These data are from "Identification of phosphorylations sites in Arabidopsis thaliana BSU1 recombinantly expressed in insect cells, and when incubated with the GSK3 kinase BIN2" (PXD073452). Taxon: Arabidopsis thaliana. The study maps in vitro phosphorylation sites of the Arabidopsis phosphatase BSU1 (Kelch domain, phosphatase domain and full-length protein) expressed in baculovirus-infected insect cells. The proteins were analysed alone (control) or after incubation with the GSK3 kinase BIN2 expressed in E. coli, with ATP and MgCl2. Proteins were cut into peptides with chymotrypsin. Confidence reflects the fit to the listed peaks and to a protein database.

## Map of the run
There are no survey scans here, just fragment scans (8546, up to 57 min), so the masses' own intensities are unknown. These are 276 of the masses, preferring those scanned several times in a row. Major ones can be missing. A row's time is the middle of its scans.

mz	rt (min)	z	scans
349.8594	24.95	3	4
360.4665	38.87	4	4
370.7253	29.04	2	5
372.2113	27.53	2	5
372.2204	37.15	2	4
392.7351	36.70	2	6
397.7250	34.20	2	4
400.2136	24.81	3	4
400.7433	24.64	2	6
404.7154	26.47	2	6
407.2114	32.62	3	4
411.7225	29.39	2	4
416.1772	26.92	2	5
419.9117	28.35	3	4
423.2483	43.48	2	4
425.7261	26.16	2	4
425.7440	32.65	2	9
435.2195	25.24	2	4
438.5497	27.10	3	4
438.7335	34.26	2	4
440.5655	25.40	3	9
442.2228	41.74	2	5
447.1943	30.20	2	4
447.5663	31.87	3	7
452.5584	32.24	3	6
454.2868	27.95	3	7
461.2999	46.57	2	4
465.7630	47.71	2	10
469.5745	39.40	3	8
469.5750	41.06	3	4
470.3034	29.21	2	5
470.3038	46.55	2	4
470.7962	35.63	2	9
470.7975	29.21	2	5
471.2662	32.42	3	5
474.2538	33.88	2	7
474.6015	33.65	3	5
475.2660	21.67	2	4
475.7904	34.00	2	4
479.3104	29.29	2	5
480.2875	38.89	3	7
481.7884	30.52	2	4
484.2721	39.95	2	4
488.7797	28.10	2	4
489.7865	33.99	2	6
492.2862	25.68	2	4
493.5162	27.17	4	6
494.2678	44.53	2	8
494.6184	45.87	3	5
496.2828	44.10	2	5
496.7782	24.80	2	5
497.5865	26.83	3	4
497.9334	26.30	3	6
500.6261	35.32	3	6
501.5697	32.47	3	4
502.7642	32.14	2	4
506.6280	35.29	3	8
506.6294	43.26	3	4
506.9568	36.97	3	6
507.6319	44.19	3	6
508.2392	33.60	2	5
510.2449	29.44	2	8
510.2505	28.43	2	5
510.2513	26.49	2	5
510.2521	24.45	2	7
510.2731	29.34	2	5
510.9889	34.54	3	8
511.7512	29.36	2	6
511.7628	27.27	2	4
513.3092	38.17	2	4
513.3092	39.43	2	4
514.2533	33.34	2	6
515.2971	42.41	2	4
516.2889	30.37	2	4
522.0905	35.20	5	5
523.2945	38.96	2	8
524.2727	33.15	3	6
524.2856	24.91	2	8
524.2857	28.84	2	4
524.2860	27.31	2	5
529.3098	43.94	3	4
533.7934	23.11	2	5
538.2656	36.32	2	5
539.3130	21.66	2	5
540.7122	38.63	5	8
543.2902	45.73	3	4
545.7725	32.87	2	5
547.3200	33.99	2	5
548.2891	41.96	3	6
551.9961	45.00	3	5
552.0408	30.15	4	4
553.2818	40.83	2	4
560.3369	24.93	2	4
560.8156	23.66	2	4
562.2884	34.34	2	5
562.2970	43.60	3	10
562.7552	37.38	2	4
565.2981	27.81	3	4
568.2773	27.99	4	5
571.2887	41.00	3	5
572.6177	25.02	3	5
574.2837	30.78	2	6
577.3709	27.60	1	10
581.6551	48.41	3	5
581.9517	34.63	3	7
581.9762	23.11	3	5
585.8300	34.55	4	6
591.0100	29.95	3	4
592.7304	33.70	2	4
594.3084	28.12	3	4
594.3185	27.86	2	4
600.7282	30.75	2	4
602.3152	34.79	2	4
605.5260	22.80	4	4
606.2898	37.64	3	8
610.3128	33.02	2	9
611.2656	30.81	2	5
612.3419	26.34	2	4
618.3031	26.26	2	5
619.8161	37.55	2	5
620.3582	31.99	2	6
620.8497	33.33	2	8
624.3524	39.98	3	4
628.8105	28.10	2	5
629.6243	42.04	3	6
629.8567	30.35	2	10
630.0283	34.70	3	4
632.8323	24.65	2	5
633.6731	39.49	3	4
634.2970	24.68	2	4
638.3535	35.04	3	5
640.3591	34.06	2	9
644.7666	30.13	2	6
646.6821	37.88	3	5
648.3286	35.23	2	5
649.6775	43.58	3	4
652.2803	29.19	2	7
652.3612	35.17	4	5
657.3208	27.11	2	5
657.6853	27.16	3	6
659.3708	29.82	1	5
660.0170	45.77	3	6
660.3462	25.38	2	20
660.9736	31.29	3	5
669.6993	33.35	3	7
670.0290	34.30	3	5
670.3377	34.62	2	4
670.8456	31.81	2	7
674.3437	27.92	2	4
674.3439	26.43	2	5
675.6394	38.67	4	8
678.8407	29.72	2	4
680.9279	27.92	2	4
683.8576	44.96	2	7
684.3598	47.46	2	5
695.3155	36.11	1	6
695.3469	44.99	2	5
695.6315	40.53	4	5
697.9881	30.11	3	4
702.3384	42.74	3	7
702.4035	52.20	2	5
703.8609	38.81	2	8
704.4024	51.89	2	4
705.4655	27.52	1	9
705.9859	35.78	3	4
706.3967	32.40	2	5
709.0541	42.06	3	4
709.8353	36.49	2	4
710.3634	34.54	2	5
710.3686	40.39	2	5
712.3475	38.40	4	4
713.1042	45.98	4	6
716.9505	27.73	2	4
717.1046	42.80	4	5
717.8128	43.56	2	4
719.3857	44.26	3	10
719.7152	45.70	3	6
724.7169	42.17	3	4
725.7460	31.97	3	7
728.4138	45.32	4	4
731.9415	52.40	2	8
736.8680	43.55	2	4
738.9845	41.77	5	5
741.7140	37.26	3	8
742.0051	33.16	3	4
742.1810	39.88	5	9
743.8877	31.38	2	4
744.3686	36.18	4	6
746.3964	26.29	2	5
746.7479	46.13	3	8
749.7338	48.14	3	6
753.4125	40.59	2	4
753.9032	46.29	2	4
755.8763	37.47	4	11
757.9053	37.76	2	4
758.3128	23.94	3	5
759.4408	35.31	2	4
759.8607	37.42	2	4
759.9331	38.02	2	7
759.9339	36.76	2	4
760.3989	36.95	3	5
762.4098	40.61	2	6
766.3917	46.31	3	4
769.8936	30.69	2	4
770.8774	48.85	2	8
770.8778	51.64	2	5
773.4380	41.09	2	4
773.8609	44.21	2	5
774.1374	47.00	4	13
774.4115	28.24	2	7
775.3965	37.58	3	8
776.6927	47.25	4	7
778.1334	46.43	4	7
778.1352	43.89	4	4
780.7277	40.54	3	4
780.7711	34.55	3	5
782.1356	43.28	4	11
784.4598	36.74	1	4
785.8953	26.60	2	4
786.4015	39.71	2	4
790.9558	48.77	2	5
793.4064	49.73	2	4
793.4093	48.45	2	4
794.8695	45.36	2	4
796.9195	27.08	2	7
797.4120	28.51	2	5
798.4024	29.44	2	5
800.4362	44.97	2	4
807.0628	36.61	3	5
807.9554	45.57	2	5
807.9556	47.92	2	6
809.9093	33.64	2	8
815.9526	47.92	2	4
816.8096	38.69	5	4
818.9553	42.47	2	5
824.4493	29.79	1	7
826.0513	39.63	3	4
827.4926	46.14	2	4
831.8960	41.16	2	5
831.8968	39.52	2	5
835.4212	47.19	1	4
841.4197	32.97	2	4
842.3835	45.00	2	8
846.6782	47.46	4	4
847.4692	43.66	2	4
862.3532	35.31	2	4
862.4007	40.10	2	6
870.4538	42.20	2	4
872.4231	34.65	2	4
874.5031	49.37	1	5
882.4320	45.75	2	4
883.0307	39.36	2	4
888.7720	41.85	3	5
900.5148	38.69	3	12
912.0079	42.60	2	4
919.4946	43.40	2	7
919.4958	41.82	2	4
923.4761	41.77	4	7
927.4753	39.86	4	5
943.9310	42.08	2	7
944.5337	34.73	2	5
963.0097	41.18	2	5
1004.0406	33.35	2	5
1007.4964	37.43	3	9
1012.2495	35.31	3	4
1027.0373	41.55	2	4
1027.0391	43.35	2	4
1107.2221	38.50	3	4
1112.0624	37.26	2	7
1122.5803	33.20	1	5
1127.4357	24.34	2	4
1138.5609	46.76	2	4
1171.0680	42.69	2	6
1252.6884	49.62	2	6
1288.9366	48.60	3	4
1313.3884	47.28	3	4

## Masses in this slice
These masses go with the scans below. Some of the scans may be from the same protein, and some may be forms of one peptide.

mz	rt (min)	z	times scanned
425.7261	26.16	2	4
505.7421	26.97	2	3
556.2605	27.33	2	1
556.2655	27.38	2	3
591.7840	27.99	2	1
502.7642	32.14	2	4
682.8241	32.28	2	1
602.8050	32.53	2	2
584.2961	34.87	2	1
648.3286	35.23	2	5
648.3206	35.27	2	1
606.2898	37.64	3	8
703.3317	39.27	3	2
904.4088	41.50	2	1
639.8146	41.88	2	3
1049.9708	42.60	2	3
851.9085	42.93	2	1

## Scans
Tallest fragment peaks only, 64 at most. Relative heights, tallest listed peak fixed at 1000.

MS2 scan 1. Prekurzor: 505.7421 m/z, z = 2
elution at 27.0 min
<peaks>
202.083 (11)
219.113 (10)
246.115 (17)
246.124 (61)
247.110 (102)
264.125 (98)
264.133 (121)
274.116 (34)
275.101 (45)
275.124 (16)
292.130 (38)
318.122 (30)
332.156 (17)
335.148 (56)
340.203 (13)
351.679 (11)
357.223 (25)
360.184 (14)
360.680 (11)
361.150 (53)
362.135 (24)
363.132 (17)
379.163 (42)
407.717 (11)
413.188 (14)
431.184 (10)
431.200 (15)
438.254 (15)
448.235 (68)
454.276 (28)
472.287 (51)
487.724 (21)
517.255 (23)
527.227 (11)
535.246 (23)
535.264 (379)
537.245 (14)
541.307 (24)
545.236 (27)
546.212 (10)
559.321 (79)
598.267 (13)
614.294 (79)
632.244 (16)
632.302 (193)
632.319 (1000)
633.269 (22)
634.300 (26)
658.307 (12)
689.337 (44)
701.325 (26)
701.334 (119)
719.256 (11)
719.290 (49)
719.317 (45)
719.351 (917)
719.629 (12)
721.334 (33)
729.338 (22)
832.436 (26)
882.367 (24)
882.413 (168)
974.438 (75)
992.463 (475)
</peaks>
Matched peaks: [(264.133, "a2"), (274.116, "b2-H2O"), (275.101, "b2-NH3"), (292.130, "b2"), (318.122, "y2-NH3"), (335.148, "y2"), (357.223, "internal SLR"), (360.184, "y6++"), (361.150, "b3-H2O"), (362.135, "b3-NH3"), (379.163, "b3"), (407.717, "b7-H2O++"), (431.200, "y3-NH3"), (448.235, "y3"), (454.276, "internal PSLR"), (517.255, "y4-H2O"), (535.264, "y4"), (545.236, "b5-H2O"), (546.212, "b5-NH3"), (632.319, "y5"), (658.307, "b6-H2O"), (701.334, "y6-H2O"), (719.351, "y6"), (832.436, "b7"), (882.413, "y7")]
Interpretation: QYSPSLRC(cam), probability 0.99

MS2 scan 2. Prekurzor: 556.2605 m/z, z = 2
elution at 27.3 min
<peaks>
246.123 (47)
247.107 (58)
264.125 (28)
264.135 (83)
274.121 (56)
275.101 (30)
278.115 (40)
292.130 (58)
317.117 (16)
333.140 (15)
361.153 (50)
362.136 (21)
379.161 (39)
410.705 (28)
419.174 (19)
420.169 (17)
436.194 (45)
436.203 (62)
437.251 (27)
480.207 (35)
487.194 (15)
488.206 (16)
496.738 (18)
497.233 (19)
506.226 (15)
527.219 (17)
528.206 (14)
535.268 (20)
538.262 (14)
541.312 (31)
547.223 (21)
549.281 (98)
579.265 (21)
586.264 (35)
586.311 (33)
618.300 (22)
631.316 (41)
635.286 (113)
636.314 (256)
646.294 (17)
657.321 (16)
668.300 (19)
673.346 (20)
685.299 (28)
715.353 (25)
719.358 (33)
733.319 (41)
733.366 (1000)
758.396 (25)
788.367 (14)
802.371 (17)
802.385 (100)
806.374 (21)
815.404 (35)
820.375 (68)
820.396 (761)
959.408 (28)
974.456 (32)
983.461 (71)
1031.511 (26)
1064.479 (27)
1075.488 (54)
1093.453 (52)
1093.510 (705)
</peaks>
Compared with scan 1, the neutral mass is about 101.04 Da heavier. The peaks in common include scan 1's b2 and b3. Shifted by that mass: scan 1's y2 to 436.194 (y3 here), y3 to 549.281 (y4 here), y4 to 636.314 (y5 here), y5 to 733.366 (y6 here), y6 to 820.396 (y7 here).
Matched peaks: [(264.135, "a2"), (274.121, "b2-H2O"), (275.101, "b2-NH3"), (292.130, "b2"), (361.153, "b3-H2O"), (362.136, "b3-NH3"), (379.161, "b3"), (410.705, "y7++"), (419.174, "y3-NH3"), (436.194, "y3"), (496.738, "b8++"), (549.281, "y4"), (618.300, "y5-H2O"), (636.314, "y5"), (715.353, "y6-H2O"), (733.366, "y6"), (802.385, "y7-H2O"), (815.404, "b7-NH3"), (820.396, "y7"), (974.456, "b8-H2O"), (983.461, "y8")]
Interpretation: QYSPSLRC(cam)T, probability 0.90

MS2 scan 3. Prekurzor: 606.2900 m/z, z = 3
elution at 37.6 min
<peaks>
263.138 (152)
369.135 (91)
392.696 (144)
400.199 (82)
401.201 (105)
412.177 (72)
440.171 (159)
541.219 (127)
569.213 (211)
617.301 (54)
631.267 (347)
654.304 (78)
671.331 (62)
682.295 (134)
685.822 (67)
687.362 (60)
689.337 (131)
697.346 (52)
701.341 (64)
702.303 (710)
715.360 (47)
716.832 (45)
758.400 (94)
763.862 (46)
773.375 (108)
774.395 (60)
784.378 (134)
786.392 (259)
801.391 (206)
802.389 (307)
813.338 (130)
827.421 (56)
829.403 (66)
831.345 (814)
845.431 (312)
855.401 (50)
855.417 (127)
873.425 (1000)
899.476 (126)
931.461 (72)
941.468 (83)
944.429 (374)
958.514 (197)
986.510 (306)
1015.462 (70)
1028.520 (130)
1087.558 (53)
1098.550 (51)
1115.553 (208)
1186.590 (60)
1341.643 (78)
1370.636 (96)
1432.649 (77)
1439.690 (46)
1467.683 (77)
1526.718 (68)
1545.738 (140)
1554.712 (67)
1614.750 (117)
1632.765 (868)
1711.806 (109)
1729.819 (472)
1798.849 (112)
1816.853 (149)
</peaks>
Matched peaks: [(263.138, "y2"), (369.135, "internal C(cam)AH"), (392.696, "b7-H2O++"), (400.199, "y3"), (440.171, "internal AC(cam)AH"), (631.267, "y5"), (701.341, "b6"), (702.303, "y6"), (715.360, "internal PSLRC(cam)T"), (716.832, "y12++"), (773.375, "y13++"), (774.395, "a7"), (784.378, "b7-H2O"), (802.389, "b7"), (813.338, "y7-H2O"), (831.345, "y7"), (845.431, "a8"), (855.417, "b8-H2O"), (873.425, "b8"), (944.429, "y8"), (958.514, "a9"), (986.510, "b9"), (1015.462, "y9"), (1087.558, "a10"), (1115.553, "b10"), (1186.590, "b11"), (1432.649, "y12"), (1526.718, "a14"), (1545.738, "y13"), (1554.712, "b14"), (1614.750, "y14-H2O"), (1632.765, "y14"), (1711.806, "y15-H2O"), (1729.819, "y15"), (1816.853, "parent")]
Interpretation: SPSLRC(cam)TALEAC(cam)AHPF, probability 0.99

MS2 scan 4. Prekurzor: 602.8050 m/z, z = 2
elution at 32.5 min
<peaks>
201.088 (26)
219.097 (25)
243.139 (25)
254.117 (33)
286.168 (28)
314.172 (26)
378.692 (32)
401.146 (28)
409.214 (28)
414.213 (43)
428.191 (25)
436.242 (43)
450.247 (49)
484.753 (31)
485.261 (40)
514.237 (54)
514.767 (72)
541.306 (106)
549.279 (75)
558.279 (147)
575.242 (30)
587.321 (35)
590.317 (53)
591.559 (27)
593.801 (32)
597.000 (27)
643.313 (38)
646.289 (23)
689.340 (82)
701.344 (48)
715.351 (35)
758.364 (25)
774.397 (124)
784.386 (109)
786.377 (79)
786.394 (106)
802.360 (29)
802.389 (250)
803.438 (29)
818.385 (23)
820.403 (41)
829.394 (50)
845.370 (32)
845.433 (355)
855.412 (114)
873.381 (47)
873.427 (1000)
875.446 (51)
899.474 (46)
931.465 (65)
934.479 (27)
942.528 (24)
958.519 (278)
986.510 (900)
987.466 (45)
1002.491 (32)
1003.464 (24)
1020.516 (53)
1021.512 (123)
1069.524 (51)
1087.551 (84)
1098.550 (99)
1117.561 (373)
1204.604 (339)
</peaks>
Relative to scan 3, the neutral mass is about 612.25 Da lighter. The peaks in common include that scan's b6, b7, b8 and b9. Moved by the same mass: scan 3's y7 to 219.097 (y2 here), y12 to 820.403 (y7 here), y14 to 1020.516 (y9 here), y15 to 1117.561 (y10 here).
Matched peaks: [(201.088, "y2-H2O"), (219.097, "y2"), (254.117, "b3-H2O"), (314.172, "y3-H2O"), (484.753, "b9-H2O++"), (541.306, "b5"), (549.279, "b10-H2O++"), (558.279, "b10++"), (593.801, "parent-H2O++"), (646.289, "y6-H2O"), (701.344, "b6"), (774.397, "a7"), (784.386, "b7-H2O"), (802.389, "b7"), (820.403, "y7"), (845.433, "a8"), (855.412, "b8-H2O"), (873.427, "b8"), (958.519, "a9"), (986.510, "b9"), (1002.491, "y9-H2O"), (1020.516, "y9"), (1117.561, "y10"), (1204.604, "parent")]
Interpretation: SPSLRC(cam)TALEA, probability 0.99

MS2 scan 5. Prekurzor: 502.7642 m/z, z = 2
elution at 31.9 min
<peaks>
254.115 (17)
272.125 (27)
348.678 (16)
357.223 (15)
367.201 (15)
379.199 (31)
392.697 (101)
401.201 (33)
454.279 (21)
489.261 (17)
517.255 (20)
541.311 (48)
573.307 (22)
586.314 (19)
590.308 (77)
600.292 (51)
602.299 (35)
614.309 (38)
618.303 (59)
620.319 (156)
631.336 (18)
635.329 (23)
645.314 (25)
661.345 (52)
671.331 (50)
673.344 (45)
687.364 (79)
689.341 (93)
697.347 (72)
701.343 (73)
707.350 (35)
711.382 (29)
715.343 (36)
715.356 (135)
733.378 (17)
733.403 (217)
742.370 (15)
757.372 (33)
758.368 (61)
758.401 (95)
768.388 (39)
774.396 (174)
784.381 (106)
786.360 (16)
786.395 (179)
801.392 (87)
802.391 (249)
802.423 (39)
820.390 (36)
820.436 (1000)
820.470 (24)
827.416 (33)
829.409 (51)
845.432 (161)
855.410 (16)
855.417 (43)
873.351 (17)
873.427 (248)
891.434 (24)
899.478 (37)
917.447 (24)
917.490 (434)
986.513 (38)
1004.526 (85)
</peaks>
Relative to scan 4, this peptide measures about 200.08 Da lighter. The peaks in common include that scan's b5, b6, b7 and b8. Moved by the same mass: scan 4's y7 to 620.319 (y5 here), y9 to 820.436 (y7 here), y10 to 917.490 (y8 here).
Matched peaks: [(254.115, "b3-H2O"), (272.125, "b3"), (357.223, "internal SLR"), (392.697, "b7-H2O++"), (454.279, "internal PSLR"), (517.255, "internal SLRC(cam)"), (541.311, "b5"), (614.309, "internal PSLRC(cam)"), (620.319, "y5"), (673.344, "a6"), (701.343, "b6"), (715.356, "internal PSLRC(cam)T"), (733.403, "y6"), (774.396, "a7"), (784.381, "b7-H2O"), (802.391, "b7"), (802.423, "y7-H2O"), (820.436, "y7"), (845.432, "a8"), (855.417, "b8-H2O"), (873.427, "b8"), (899.478, "y8-H2O"), (917.490, "y8"), (1004.526, "parent")]
Interpretation: SPSLRC(cam)TAL, probability 0.99

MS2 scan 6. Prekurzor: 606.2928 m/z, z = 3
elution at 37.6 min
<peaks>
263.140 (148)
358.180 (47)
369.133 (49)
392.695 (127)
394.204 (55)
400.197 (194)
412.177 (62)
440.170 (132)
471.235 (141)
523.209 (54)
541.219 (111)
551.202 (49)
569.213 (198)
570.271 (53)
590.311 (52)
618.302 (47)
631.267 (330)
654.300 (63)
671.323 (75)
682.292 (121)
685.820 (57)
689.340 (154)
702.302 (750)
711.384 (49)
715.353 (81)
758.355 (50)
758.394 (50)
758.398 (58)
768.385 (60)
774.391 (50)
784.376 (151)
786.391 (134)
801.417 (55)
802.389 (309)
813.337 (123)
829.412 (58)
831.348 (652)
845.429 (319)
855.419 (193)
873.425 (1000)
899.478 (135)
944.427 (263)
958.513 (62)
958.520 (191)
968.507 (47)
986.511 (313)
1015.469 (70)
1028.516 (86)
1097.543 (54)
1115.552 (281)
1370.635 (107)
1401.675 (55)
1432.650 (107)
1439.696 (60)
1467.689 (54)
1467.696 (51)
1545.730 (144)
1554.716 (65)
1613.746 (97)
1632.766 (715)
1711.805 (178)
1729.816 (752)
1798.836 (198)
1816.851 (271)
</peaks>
Same precursor as scan 3 and at about the same time. The peaks in common include that scan's y6, y7, y8, y9, y12, y13, y14 and y15.
Matched peaks: [(263.140, "y2"), (369.133, "internal C(cam)AH"), (392.695, "b7-H2O++"), (400.197, "y3"), (440.170, "internal AC(cam)AH"), (471.235, "y4"), (631.267, "y5"), (702.302, "y6"), (715.353, "internal PSLRC(cam)T"), (774.391, "a7"), (784.376, "b7-H2O"), (802.389, "b7"), (813.337, "y7-H2O"), (831.348, "y7"), (845.429, "a8"), (855.419, "b8-H2O"), (873.425, "b8"), (944.427, "y8"), (958.513, "a9"), (968.507, "b9-H2O"), (986.511, "b9"), (1015.469, "y9"), (1097.543, "b10-H2O"), (1115.552, "b10"), (1432.650, "y12"), (1545.730, "y13"), (1554.716, "b14"), (1632.766, "y14"), (1711.805, "y15-H2O"), (1729.816, "y15"), (1816.851, "parent")]
Interpretation: SPSLRC(cam)TALEAC(cam)AHPF, probability 0.99

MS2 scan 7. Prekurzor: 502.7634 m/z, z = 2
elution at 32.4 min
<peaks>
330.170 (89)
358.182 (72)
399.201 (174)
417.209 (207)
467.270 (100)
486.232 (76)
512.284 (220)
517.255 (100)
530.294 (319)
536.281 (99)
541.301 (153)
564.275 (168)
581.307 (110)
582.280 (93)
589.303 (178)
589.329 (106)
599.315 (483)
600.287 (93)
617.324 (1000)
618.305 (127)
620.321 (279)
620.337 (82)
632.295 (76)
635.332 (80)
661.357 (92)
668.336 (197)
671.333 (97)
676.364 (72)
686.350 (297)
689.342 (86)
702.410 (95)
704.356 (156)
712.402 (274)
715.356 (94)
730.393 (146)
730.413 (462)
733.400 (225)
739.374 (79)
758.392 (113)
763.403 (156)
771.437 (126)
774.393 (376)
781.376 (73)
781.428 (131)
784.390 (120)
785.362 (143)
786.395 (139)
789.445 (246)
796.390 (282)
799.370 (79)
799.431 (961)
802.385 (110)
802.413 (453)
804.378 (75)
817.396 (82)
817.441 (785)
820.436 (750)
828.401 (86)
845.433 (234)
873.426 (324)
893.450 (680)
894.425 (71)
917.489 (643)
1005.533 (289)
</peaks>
The same precursor as scan 5 and at about the same time. Recurring here: scan 5's b7, b8, y5, y6, y7 and y8.
Matched peaks: [(517.255, "internal SLRC(cam)"), (620.321, "y5"), (715.356, "internal PSLRC(cam)T"), (733.400, "y6"), (774.393, "a7"), (785.362, "b7-NH3"), (802.385, "b7"), (820.436, "y7"), (845.433, "a8"), (873.426, "b8"), (917.489, "y8")]
Interpretation: SPSLRC(cam)TAL, probability 0.99

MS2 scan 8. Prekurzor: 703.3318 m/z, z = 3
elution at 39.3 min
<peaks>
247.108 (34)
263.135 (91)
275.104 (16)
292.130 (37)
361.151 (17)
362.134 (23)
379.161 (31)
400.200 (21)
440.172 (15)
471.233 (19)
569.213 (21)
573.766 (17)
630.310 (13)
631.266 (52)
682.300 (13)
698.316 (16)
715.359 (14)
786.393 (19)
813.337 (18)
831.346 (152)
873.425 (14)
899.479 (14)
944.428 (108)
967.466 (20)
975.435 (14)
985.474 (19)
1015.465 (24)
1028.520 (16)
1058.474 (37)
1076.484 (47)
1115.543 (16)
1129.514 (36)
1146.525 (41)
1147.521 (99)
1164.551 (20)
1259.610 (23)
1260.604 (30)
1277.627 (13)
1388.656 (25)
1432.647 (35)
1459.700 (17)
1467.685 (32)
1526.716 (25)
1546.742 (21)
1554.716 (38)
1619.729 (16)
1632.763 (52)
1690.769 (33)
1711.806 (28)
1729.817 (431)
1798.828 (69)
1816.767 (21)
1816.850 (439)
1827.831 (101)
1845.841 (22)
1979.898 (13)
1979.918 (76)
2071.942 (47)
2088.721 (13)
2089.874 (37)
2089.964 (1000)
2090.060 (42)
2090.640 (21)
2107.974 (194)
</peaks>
Relative to scan 6, the neutral mass is about 291.12 Da heavier. The peaks in common include scan 6's y4, y5, y7, y8, y9, y12, y14 and y15. Moved by the same mass: scan 6's b8 to 1164.551 (b10 here), b9 to 1277.627 (b11 here), b14 to 1845.841 (b16 here).
Matched peaks: [(263.135, "y2"), (275.104, "b2-NH3"), (292.130, "b2"), (361.151, "b3-H2O"), (362.134, "b3-NH3"), (379.161, "b3"), (400.200, "y3"), (440.172, "internal AC(cam)AH"), (471.233, "y4"), (573.766, "b10-H2O++"), (630.310, "b11-H2O++"), (631.266, "y5"), (715.359, "internal PSLRC(cam)T"), (813.337, "y7-H2O"), (831.346, "y7"), (944.428, "y8"), (975.435, "b8-NH3"), (1015.465, "y9"), (1076.484, "b9-NH3"), (1146.525, "b10-H2O"), (1147.521, "b10-NH3"), (1164.551, "b10"), (1259.610, "b11-H2O"), (1260.604, "b11-NH3"), (1277.627, "b11"), (1388.656, "b12-H2O"), (1432.647, "y12"), (1459.700, "b13-H2O"), (1619.729, "b14-H2O"), (1632.763, "y14"), (1690.769, "b15-H2O"), (1711.806, "y15-H2O"), (1729.817, "y15"), (1798.828, "y16-H2O"), (1816.850, "y16"), (1827.831, "b16-H2O"), (1845.841, "b16"), (1979.918, "y17"), (2107.974, "parent")]
Interpretation: QYSPSLRC(cam)TALEAC(cam)AHPF, probability 0.99

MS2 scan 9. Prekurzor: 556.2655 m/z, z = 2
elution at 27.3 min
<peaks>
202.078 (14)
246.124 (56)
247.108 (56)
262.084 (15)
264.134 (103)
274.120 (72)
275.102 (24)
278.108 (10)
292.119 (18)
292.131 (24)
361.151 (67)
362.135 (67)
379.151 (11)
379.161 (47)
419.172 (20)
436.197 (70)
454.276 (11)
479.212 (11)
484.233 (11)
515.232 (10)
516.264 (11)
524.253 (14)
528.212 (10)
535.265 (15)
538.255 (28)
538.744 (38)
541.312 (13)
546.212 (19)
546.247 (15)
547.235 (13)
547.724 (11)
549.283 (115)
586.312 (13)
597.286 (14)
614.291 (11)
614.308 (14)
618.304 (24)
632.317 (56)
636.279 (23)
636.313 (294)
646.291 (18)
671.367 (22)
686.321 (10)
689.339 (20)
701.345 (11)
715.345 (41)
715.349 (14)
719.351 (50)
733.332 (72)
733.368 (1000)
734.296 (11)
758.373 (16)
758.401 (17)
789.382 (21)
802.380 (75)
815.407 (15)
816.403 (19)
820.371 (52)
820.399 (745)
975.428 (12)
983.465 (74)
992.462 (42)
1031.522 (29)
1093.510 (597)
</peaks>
The same precursor as scan 2 and at about the same time. The peaks in common include that scan's b2, b3, y3, y4, y5, y6, y7 and y8.
Matched peaks: [(262.084, "y2-H2O"), (264.134, "a2"), (274.120, "b2-H2O"), (275.102, "b2-NH3"), (292.131, "b2"), (361.151, "b3-H2O"), (362.135, "b3-NH3"), (379.161, "b3"), (419.172, "y3-NH3"), (436.197, "y3"), (454.276, "internal PSLR"), (549.283, "y4"), (614.308, "internal PSLRC(cam)"), (618.304, "y5-H2O"), (636.313, "y5"), (715.349, "y6-H2O"), (733.368, "y6"), (815.407, "b7-NH3"), (820.399, "y7"), (975.428, "b8-NH3"), (983.465, "y8"), (992.462, "b8")]
Interpretation: QYSPSLRC(cam)T, probability 0.99

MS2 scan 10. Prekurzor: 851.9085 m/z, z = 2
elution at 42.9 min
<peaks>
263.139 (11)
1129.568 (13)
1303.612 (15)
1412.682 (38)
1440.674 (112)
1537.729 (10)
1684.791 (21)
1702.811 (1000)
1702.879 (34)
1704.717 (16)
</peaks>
Matched peaks: [(263.139, "y2"), (1129.568, "b11"), (1303.612, "b13"), (1412.682, "a14"), (1440.674, "b14"), (1537.729, "b15"), (1702.811, "parent")]
Interpretation: SPSLRCTALEACAHPF, probability 0.90

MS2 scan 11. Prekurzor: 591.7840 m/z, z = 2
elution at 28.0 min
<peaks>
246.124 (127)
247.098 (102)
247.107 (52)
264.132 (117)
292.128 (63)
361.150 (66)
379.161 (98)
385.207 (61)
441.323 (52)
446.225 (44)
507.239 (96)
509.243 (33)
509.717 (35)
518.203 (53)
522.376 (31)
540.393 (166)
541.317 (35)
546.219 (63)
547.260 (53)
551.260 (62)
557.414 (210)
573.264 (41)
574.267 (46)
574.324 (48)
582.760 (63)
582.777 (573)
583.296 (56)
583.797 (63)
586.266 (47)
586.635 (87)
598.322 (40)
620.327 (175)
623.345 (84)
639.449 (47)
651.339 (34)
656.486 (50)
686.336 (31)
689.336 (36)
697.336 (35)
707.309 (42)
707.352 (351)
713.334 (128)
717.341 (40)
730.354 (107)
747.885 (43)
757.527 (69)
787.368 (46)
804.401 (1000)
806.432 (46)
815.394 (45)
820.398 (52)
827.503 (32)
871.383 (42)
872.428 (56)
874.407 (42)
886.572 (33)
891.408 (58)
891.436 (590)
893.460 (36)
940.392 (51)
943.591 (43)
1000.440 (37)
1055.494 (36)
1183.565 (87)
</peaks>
Relative to scan 9, the neutral mass is about 71.04 Da heavier. The peaks in common include scan 9's b2 and b3. Shifted by that mass: that scan's y3 to 507.239 (y4 here), y4 to 620.327 (y5 here), y5 to 707.352 (y6 here), y6 to 804.401 (y7 here), y7 to 891.436 (y8 here).
Matched peaks: [(264.132, "a2"), (292.128, "b2"), (361.150, "b3-H2O"), (379.161, "b3"), (385.207, "internal SPSL"), (446.225, "y8++"), (507.239, "y4"), (546.219, "b5-NH3"), (547.260, "b9++"), (582.777, "parent-H2O++"), (620.327, "y5"), (689.336, "y6-H2O"), (707.352, "y6"), (787.368, "y7-NH3"), (804.401, "y7"), (815.394, "b7-NH3"), (874.407, "y8-NH3"), (891.436, "y8")]
Interpretation: QYSPSLRC(cam)TA, probability 0.99

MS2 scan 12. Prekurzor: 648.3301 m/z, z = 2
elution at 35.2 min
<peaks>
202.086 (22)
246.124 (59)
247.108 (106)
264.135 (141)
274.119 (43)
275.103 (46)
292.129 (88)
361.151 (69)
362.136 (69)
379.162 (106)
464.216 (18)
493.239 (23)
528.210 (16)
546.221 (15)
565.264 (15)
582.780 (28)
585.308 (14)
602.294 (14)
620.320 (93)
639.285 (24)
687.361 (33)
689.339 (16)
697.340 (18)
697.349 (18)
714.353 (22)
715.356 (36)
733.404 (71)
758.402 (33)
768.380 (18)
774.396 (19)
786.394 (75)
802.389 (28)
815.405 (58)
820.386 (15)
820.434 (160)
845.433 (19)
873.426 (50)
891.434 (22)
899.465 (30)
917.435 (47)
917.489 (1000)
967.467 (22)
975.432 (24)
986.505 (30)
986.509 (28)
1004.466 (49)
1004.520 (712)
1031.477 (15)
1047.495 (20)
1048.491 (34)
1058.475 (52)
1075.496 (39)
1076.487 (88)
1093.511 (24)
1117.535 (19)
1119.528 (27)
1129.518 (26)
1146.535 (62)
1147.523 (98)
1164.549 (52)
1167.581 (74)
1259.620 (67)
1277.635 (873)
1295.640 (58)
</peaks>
Relative to scan 11, the neutral mass is about 113.09 Da heavier. Shared peaks include that scan's b2 and b3. Moved by the same mass: scan 11's y4 to 620.320 (y5 here), y5 to 733.404 (y6 here), y6 to 820.434 (y7 here), y7 to 917.489 (y8 here), y8 to 1004.520 (y9 here).
Matched peaks: [(264.135, "a2"), (274.119, "b2-H2O"), (275.103, "b2-NH3"), (292.129, "b2"), (361.151, "b3-H2O"), (362.136, "b3-NH3"), (379.162, "b3"), (464.216, "y4"), (546.221, "b5-NH3"), (582.780, "b10++"), (620.320, "y5"), (715.356, "internal PSLRC(cam)T"), (733.404, "y6"), (815.405, "b7-NH3"), (820.434, "y7"), (917.489, "y8"), (975.432, "b8-NH3"), (986.509, "y9-H2O"), (1004.520, "y9"), (1075.496, "b9-H2O"), (1076.487, "b9-NH3"), (1093.511, "b9"), (1146.535, "b10-H2O"), (1147.523, "b10-NH3"), (1164.549, "b10"), (1167.581, "y10"), (1295.640, "parent")]
Interpretation: QYSPSLRC(cam)TAL, probability 0.99

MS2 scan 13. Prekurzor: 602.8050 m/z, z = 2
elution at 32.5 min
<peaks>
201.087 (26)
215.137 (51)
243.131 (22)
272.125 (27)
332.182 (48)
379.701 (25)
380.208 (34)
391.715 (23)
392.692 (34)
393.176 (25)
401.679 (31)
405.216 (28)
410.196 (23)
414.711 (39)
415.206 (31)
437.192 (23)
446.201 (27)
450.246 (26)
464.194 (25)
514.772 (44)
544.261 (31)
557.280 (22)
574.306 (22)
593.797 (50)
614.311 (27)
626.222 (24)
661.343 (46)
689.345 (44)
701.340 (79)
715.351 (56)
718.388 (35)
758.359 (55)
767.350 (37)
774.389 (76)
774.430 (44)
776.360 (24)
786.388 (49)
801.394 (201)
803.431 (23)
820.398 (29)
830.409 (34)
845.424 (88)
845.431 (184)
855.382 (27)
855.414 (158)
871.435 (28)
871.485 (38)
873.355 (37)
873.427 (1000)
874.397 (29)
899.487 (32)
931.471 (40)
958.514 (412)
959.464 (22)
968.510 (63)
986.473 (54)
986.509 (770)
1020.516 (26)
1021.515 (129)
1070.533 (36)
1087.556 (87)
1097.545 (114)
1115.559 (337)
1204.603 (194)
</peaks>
Same precursor as scan 4 and at about the same time. The peaks in common include that scan's b6, b8, b9, y7 and y9.
Matched peaks: [(201.087, "y2-H2O"), (272.125, "b3"), (332.182, "y3"), (392.692, "b7-H2O++"), (593.797, "parent-H2O++"), (614.311, "internal PSLRC(cam)"), (701.340, "b6"), (820.398, "y7"), (845.431, "a8"), (855.414, "b8-H2O"), (873.427, "b8"), (958.514, "a9"), (968.510, "b9-H2O"), (986.509, "b9"), (1020.516, "y9"), (1087.556, "a10"), (1097.545, "b10-H2O"), (1115.559, "b10"), (1204.603, "parent")]
Interpretation: SPSLRC(cam)TALEA, probability 0.99

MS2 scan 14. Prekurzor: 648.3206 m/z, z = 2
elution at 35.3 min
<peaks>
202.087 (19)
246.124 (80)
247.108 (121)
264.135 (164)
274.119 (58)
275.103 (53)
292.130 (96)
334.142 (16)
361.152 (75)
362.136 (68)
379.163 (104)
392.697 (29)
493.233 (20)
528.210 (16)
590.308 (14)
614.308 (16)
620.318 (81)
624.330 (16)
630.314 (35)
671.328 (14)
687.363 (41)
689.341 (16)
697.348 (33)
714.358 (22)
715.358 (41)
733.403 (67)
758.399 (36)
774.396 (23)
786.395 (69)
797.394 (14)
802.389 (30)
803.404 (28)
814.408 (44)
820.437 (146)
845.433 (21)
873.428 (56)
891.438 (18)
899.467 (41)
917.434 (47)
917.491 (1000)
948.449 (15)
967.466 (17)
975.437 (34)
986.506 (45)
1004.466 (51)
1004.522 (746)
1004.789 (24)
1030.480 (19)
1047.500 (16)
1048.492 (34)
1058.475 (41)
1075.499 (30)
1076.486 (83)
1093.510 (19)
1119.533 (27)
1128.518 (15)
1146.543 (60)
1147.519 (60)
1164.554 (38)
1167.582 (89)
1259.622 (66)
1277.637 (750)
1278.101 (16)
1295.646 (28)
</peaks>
The same precursor as scan 12 and at about the same time. Recurring here: that scan's b9, b10, y5, y6, y7, y8, y9 and y10.
Matched peaks: [(264.135, "a2"), (274.119, "b2-H2O"), (275.103, "b2-NH3"), (292.130, "b2"), (361.152, "b3-H2O"), (362.136, "b3-NH3"), (379.163, "b3"), (614.308, "internal PSLRC(cam)"), (620.318, "y5"), (715.358, "internal PSLRC(cam)T"), (733.403, "y6"), (803.404, "y7-NH3"), (820.437, "y7"), (899.467, "y8-H2O"), (917.491, "y8"), (975.437, "b8-NH3"), (986.506, "y9-H2O"), (1004.522, "y9"), (1075.499, "b9-H2O"), (1076.486, "b9-NH3"), (1093.510, "b9"), (1146.543, "b10-H2O"), (1147.519, "b10-NH3"), (1164.554, "b10"), (1167.582, "y10"), (1295.646, "parent")]
Interpretation: QYSPSLRC(cam)TAL, probability 0.90

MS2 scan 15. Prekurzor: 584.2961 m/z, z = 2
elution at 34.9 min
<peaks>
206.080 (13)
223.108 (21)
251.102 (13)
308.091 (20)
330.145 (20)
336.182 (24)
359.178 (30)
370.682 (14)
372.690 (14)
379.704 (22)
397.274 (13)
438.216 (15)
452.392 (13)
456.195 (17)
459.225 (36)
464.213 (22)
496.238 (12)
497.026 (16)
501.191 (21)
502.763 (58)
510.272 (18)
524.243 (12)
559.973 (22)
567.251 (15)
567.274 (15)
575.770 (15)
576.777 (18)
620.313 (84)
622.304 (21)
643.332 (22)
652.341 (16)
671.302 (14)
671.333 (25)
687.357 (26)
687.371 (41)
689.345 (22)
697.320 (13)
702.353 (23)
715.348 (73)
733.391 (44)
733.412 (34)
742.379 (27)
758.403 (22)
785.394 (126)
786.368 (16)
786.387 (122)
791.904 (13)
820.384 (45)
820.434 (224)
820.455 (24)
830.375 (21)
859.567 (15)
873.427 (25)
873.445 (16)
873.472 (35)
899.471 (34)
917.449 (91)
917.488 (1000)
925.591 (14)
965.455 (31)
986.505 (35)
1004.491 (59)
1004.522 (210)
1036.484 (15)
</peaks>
Relative to scan 14, the neutral mass is about 128.05 Da lighter. Recurring here: scan 14's y5, y6, y7, y8 and y9. Moved by the same mass: that scan's b9 to 965.455 (b8 here), b10 to 1036.484 (b9 here).
Matched peaks: [(223.108, "a2"), (251.102, "b2"), (330.145, "b3-H2O"), (464.213, "y4"), (502.763, "y9++"), (620.313, "y5"), (687.357, "b6-NH3"), (733.412, "y6"), (820.434, "y7"), (899.471, "y8-H2O"), (917.488, "y8"), (965.455, "b8"), (986.505, "y9-H2O"), (1004.522, "y9"), (1036.484, "b9")]
Interpretation: YSPSLRC(cam)TAL, probability 0.99

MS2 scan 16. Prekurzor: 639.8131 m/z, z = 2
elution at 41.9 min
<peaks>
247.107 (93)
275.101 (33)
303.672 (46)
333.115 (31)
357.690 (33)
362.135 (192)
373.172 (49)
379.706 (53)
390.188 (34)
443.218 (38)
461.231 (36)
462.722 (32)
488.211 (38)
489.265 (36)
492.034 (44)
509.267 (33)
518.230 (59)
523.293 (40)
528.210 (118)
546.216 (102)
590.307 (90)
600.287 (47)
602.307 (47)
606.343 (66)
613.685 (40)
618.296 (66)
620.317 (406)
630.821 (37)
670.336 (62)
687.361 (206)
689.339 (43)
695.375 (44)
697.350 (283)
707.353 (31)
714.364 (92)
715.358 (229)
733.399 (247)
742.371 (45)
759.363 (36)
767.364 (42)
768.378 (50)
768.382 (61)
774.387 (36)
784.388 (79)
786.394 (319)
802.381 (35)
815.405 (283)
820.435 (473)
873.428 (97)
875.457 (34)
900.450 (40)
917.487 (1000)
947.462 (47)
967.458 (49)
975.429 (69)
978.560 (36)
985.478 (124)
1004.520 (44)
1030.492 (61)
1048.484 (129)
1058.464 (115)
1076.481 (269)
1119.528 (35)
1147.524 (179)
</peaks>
Relative to scan 14, the neutral mass is about 17.02 Da lighter. The peaks in common include scan 14's y5, y6, y7, y8 and y9. Moved by the same mass: scan 14's b9 to 1076.481, b10 to 1147.524.
Matched peaks: [(247.107, "a2"), (275.101, "b2"), (362.135, "b3"), (528.210, "b5-H2O"), (546.216, "b5"), (602.307, "y5-H2O"), (620.317, "y5"), (715.358, "internal PSLRC(cam)T"), (733.399, "y6"), (815.405, "b7"), (820.435, "y7"), (900.450, "y8-NH3"), (917.487, "y8"), (975.429, "b8"), (1004.520, "y9"), (1048.484, "a9"), (1058.464, "b9-H2O"), (1076.481, "b9"), (1119.528, "a10"), (1147.524, "b10")]
Interpretation: (pyro)-QYSPSLRC(cam)TAL, probability 0.99

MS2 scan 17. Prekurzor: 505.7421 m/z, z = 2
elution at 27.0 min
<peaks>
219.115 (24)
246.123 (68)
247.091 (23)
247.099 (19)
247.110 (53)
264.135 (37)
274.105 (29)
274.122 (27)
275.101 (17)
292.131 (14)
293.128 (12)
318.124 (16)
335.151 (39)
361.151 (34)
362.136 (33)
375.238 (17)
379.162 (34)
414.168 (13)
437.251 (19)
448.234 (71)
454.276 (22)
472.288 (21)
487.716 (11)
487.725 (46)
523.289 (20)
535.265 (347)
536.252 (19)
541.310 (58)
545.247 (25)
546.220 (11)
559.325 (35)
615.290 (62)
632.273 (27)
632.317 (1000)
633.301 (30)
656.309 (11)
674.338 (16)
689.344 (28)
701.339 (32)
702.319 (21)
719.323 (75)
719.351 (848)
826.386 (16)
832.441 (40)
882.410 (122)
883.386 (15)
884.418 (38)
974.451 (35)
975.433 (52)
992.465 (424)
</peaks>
The same precursor as scan 1 and at about the same time. Shared peaks include that scan's b3, b7, y2, y3, y4, y5, y6 and y7.
Matched peaks: [(264.135, "a2"), (274.122, "b2-H2O"), (275.101, "b2-NH3"), (292.131, "b2"), (318.124, "y2-NH3"), (335.151, "y2"), (361.151, "b3-H2O"), (362.136, "b3-NH3"), (379.162, "b3"), (448.234, "y3"), (454.276, "internal PSLR"), (535.265, "y4"), (546.220, "b5-NH3"), (615.290, "y5-NH3"), (632.317, "y5"), (701.339, "y6-H2O"), (702.319, "y6-NH3"), (719.351, "y6"), (832.441, "b7"), (882.410, "y7")]
Interpretation: QYSPSLRC(cam), probability 0.99

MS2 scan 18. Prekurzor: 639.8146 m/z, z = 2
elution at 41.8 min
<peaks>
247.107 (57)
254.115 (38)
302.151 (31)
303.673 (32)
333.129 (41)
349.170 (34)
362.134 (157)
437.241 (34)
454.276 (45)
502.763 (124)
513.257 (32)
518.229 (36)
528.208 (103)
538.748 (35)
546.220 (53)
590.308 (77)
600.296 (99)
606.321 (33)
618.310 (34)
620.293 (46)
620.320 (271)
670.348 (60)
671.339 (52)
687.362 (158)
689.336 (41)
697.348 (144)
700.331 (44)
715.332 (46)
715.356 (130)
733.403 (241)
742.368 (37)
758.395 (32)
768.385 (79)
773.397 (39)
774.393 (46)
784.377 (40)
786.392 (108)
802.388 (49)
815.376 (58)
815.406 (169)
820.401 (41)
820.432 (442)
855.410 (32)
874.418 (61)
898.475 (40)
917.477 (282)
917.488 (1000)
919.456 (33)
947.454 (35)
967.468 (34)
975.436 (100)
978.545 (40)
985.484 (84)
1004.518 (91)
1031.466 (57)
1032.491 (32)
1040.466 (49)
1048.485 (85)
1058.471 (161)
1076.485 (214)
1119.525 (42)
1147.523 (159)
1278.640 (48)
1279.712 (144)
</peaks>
Same precursor as scan 16 and at about the same time. Recurring here: scan 16's b8, b9, b10, y5, y6, y7, y8 and y9.
Matched peaks: [(247.107, "a2"), (302.151, "y5-NH3++"), (362.134, "b3"), (454.276, "internal PSLR"), (502.763, "y9++"), (518.229, "a5"), (528.208, "b5-H2O"), (538.748, "b9++"), (546.220, "b5"), (620.320, "y5"), (715.356, "internal PSLRC(cam)T"), (733.403, "y6"), (815.406, "b7"), (820.432, "y7"), (917.488, "y8"), (975.436, "b8"), (1004.518, "y9"), (1048.485, "a9"), (1058.471, "b9-H2O"), (1076.485, "b9"), (1119.525, "a10"), (1147.523, "b10")]
Interpretation: (pyro)-QYSPSLRC(cam)TAL, probability 0.99

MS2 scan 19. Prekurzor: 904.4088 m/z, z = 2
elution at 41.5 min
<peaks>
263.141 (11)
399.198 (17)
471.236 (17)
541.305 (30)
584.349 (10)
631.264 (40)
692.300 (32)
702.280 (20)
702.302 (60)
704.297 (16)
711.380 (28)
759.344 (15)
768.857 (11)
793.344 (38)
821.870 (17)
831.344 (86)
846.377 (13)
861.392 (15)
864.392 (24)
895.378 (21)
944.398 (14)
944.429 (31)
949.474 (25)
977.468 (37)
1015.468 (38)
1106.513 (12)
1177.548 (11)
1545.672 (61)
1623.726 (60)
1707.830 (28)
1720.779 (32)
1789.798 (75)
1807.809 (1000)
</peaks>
Relative to scan 3, the neutral mass is about 9.05 Da lighter. The peaks in common include that scan's y2, y5, y6, y7, y8 and y9. Shifted by that mass: that scan's b6 to 692.300, b7 to 793.344, b8 to 864.392, b9 to 977.468, b10 to 1106.513.
Matched peaks: [(263.141, "y2"), (471.236, "y4"), (541.305, "b5"), (631.264, "y5"), (692.300, "b6"), (702.302, "y6"), (768.857, "y13++"), (793.344, "b7"), (821.870, "b15++"), (831.344, "y7"), (846.377, "b8-H2O"), (864.392, "b8"), (944.429, "y8"), (949.474, "a9"), (977.468, "b9"), (1015.468, "y9"), (1106.513, "b10"), (1177.548, "b11"), (1545.672, "b14"), (1623.726, "y14"), (1720.779, "y15"), (1807.809, "parent")]
Interpretation: SPSLRC(triox)TALEAC(cam)AHPF, probability 0.90

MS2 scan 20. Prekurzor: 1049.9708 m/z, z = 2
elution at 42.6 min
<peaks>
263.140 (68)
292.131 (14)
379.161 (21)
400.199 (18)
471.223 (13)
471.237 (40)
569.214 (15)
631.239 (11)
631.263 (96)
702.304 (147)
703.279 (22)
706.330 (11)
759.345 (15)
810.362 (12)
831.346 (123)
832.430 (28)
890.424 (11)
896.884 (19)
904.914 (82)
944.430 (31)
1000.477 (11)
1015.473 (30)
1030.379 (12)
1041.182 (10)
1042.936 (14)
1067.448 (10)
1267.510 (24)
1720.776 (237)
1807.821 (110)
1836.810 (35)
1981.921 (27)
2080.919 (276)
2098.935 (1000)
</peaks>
Against scan 8, the neutral mass is about 9.05 Da lighter. Recurring here: that scan's b3, y2, y3, y4, y5, y7, y8 and y9. Shifted by that mass: that scan's b16 to 1836.810, y15 to 1720.776, y16 to 1807.821.
Matched peaks: [(263.140, "y2"), (292.131, "b2"), (379.161, "b3"), (400.199, "y3"), (471.237, "y4"), (631.263, "y5"), (702.304, "y6"), (831.346, "y7"), (832.430, "b7"), (944.430, "y8"), (1015.473, "y9"), (1067.448, "b9-NH3"), (1267.510, "y11"), (1720.776, "y15"), (1807.821, "y16"), (1836.810, "b16"), (2098.935, "parent")]
Interpretation: QYSPSLRC(triox)TALEAC(cam)AHPF, probability 0.90

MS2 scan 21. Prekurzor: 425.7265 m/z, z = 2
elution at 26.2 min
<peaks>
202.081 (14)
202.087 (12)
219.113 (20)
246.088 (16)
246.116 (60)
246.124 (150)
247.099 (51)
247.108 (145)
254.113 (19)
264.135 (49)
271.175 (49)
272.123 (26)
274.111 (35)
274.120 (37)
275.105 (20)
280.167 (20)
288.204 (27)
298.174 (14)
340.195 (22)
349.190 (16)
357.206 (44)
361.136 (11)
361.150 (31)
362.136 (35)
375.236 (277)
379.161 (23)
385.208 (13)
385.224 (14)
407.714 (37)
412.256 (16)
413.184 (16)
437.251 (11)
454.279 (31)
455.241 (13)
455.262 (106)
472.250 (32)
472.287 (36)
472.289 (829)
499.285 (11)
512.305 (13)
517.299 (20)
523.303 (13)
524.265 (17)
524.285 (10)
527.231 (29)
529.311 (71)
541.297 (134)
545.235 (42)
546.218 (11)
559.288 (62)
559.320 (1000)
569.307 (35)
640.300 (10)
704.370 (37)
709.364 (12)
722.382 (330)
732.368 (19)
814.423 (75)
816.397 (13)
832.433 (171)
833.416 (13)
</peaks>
Against scan 1, the neutral mass is about 160.03 Da lighter. The peaks in common include scan 1's b3. Moved by the same mass, divided by the ion's charge: scan 1's y3 to 288.204 (y2 here), y4 to 375.236 (y3 here), y5 to 472.289 (y4 here), y6 to 559.320 (y5 here), y6++ to 280.167 (y5++ here).
Matched peaks: [(254.113, "internal SPS-H2O"), (264.135, "a2"), (271.175, "y2-NH3"), (272.123, "internal SPS"), (274.120, "b2-H2O"), (275.105, "b2-NH3"), (280.167, "y5++"), (288.204, "y2"), (298.174, "internal PSL"), (361.150, "b3-H2O"), (362.136, "b3-NH3"), (375.236, "y3"), (379.161, "b3"), (385.208, "internal SPSL"), (454.279, "y4-H2O"), (455.262, "y4-NH3"), (472.289, "y4"), (545.235, "b5-H2O"), (546.218, "b5-NH3"), (559.320, "y5"), (704.370, "y6-H2O"), (722.382, "y6")]
Interpretation: QYSPSLR, probability 0.99

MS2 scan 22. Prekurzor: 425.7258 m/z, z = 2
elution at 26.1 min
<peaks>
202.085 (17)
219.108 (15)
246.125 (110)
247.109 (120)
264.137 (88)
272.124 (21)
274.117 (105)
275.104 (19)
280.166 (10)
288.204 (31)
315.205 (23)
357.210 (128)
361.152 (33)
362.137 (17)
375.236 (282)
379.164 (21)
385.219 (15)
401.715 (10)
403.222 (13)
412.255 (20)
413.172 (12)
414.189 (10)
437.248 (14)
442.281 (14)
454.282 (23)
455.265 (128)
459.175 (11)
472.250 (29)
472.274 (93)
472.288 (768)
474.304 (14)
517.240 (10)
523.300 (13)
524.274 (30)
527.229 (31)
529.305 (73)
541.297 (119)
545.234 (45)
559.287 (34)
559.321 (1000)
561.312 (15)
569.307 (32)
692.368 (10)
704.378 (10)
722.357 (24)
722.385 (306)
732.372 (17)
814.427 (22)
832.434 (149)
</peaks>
The same precursor as scan 21 and at about the same time. Shared peaks include that scan's b3, y2, y3, y4, y5, y5++ and y6.
Matched peaks: [(264.137, "a2"), (272.124, "internal SPS"), (274.117, "b2-H2O"), (275.104, "b2-NH3"), (280.166, "y5++"), (288.204, "y2"), (361.152, "b3-H2O"), (362.137, "b3-NH3"), (375.236, "y3"), (379.164, "b3"), (454.282, "y4-H2O"), (455.265, "y4-NH3"), (472.288, "y4"), (545.234, "b5-H2O"), (559.321, "y5"), (704.378, "y6-H2O"), (722.385, "y6")]
Interpretation: QYSPSLR, probability 0.99

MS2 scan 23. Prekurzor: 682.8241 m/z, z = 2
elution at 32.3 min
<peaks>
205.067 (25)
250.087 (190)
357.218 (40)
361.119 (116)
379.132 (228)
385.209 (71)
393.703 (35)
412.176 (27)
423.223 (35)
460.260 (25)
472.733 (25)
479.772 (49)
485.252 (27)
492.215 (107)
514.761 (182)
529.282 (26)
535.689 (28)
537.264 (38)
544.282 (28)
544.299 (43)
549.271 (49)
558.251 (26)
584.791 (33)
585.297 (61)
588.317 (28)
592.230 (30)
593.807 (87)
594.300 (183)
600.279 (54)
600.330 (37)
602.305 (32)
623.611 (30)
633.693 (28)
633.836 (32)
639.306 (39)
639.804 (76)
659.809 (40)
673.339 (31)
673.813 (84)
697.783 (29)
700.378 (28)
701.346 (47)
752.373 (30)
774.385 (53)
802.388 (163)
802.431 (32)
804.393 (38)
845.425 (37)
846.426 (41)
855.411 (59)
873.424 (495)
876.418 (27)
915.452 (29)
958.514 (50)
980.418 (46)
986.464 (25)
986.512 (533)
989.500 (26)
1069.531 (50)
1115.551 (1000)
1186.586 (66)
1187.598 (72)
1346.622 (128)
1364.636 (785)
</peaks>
Compared with scan 4, the neutral mass is about 160.04 Da heavier. Shared peaks include that scan's b6, b7, b8 and b9. Moved by the same mass: that scan's y2 to 379.132 (y3 here).
Matched peaks: [(250.087, "y2"), (361.119, "y3-H2O"), (379.132, "y3"), (385.209, "b4"), (485.252, "b9-NH3++"), (492.215, "y4"), (549.271, "b10-H2O++"), (584.791, "b11-H2O++"), (593.807, "b11++"), (639.306, "y11++"), (673.813, "parent-H2O++"), (701.346, "b6"), (802.388, "b7"), (855.411, "b8-H2O"), (873.424, "b8"), (958.514, "a9"), (980.418, "y8"), (986.512, "b9"), (1115.551, "b10"), (1186.586, "b11"), (1187.598, "b11 13C"), (1364.636, "parent")]
Interpretation: SPSLRC(cam)TALEAC(cam), probability 0.99

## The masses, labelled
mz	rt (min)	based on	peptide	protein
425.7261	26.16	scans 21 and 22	QYSPSLR	ASK7 (or a close relative)
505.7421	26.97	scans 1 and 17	QYSPSLRC(cam)	ASK7 (or a close relative)
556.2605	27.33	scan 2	QYSPSLRC(cam)T	ASK7 (or a close relative)
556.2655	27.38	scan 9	QYSPSLRC(cam)T	ASK7 (or a close relative)
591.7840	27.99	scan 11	QYSPSLRC(cam)TA	ASK7 (or a close relative)
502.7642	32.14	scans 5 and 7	SPSLRC(cam)TAL	ASK7 (or a close relative)
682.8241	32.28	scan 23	SPSLRC(cam)TALEAC(cam)	ASK7 (or a close relative)
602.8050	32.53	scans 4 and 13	SPSLRC(cam)TALEA	ASK7 (or a close relative)
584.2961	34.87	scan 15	YSPSLRC(cam)TAL	ASK7 (or a close relative)
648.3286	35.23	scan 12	QYSPSLRC(cam)TAL	ASK7 (or a close relative)
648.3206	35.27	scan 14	QYSPSLRC(cam)TAL	ASK7 (or a close relative)
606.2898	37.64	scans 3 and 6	SPSLRC(cam)TALEAC(cam)AHPF	ASK7 (or a close relative)
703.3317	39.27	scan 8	QYSPSLRC(cam)TALEAC(cam)AHPF	ASK7 (or a close relative)
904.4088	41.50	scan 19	SPSLRC(triox)TALEAC(cam)AHPF	ASK7 (or a close relative)
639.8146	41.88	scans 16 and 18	(pyro)-QYSPSLRC(cam)TAL	ASK7 (or a close relative)
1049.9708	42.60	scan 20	QYSPSLRC(triox)TALEAC(cam)AHPF	ASK7 (or a close relative)
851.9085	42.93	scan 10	SPSLRCTALEACAHPF	ASK7 (or a close relative)

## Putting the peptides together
- Scans 1, 2, 3, 4, 5, 6, 7, 8, 9, 10, 11, 12, 13, 14, 15, 16, 17, 18, 19, 20, 21, 22 and 23: 11 peptides of Shaggy-related protein kinase eta (ASK7, Q39011). These scans cover residues 306-323 of its 380 residues. Each could also come from a close relative.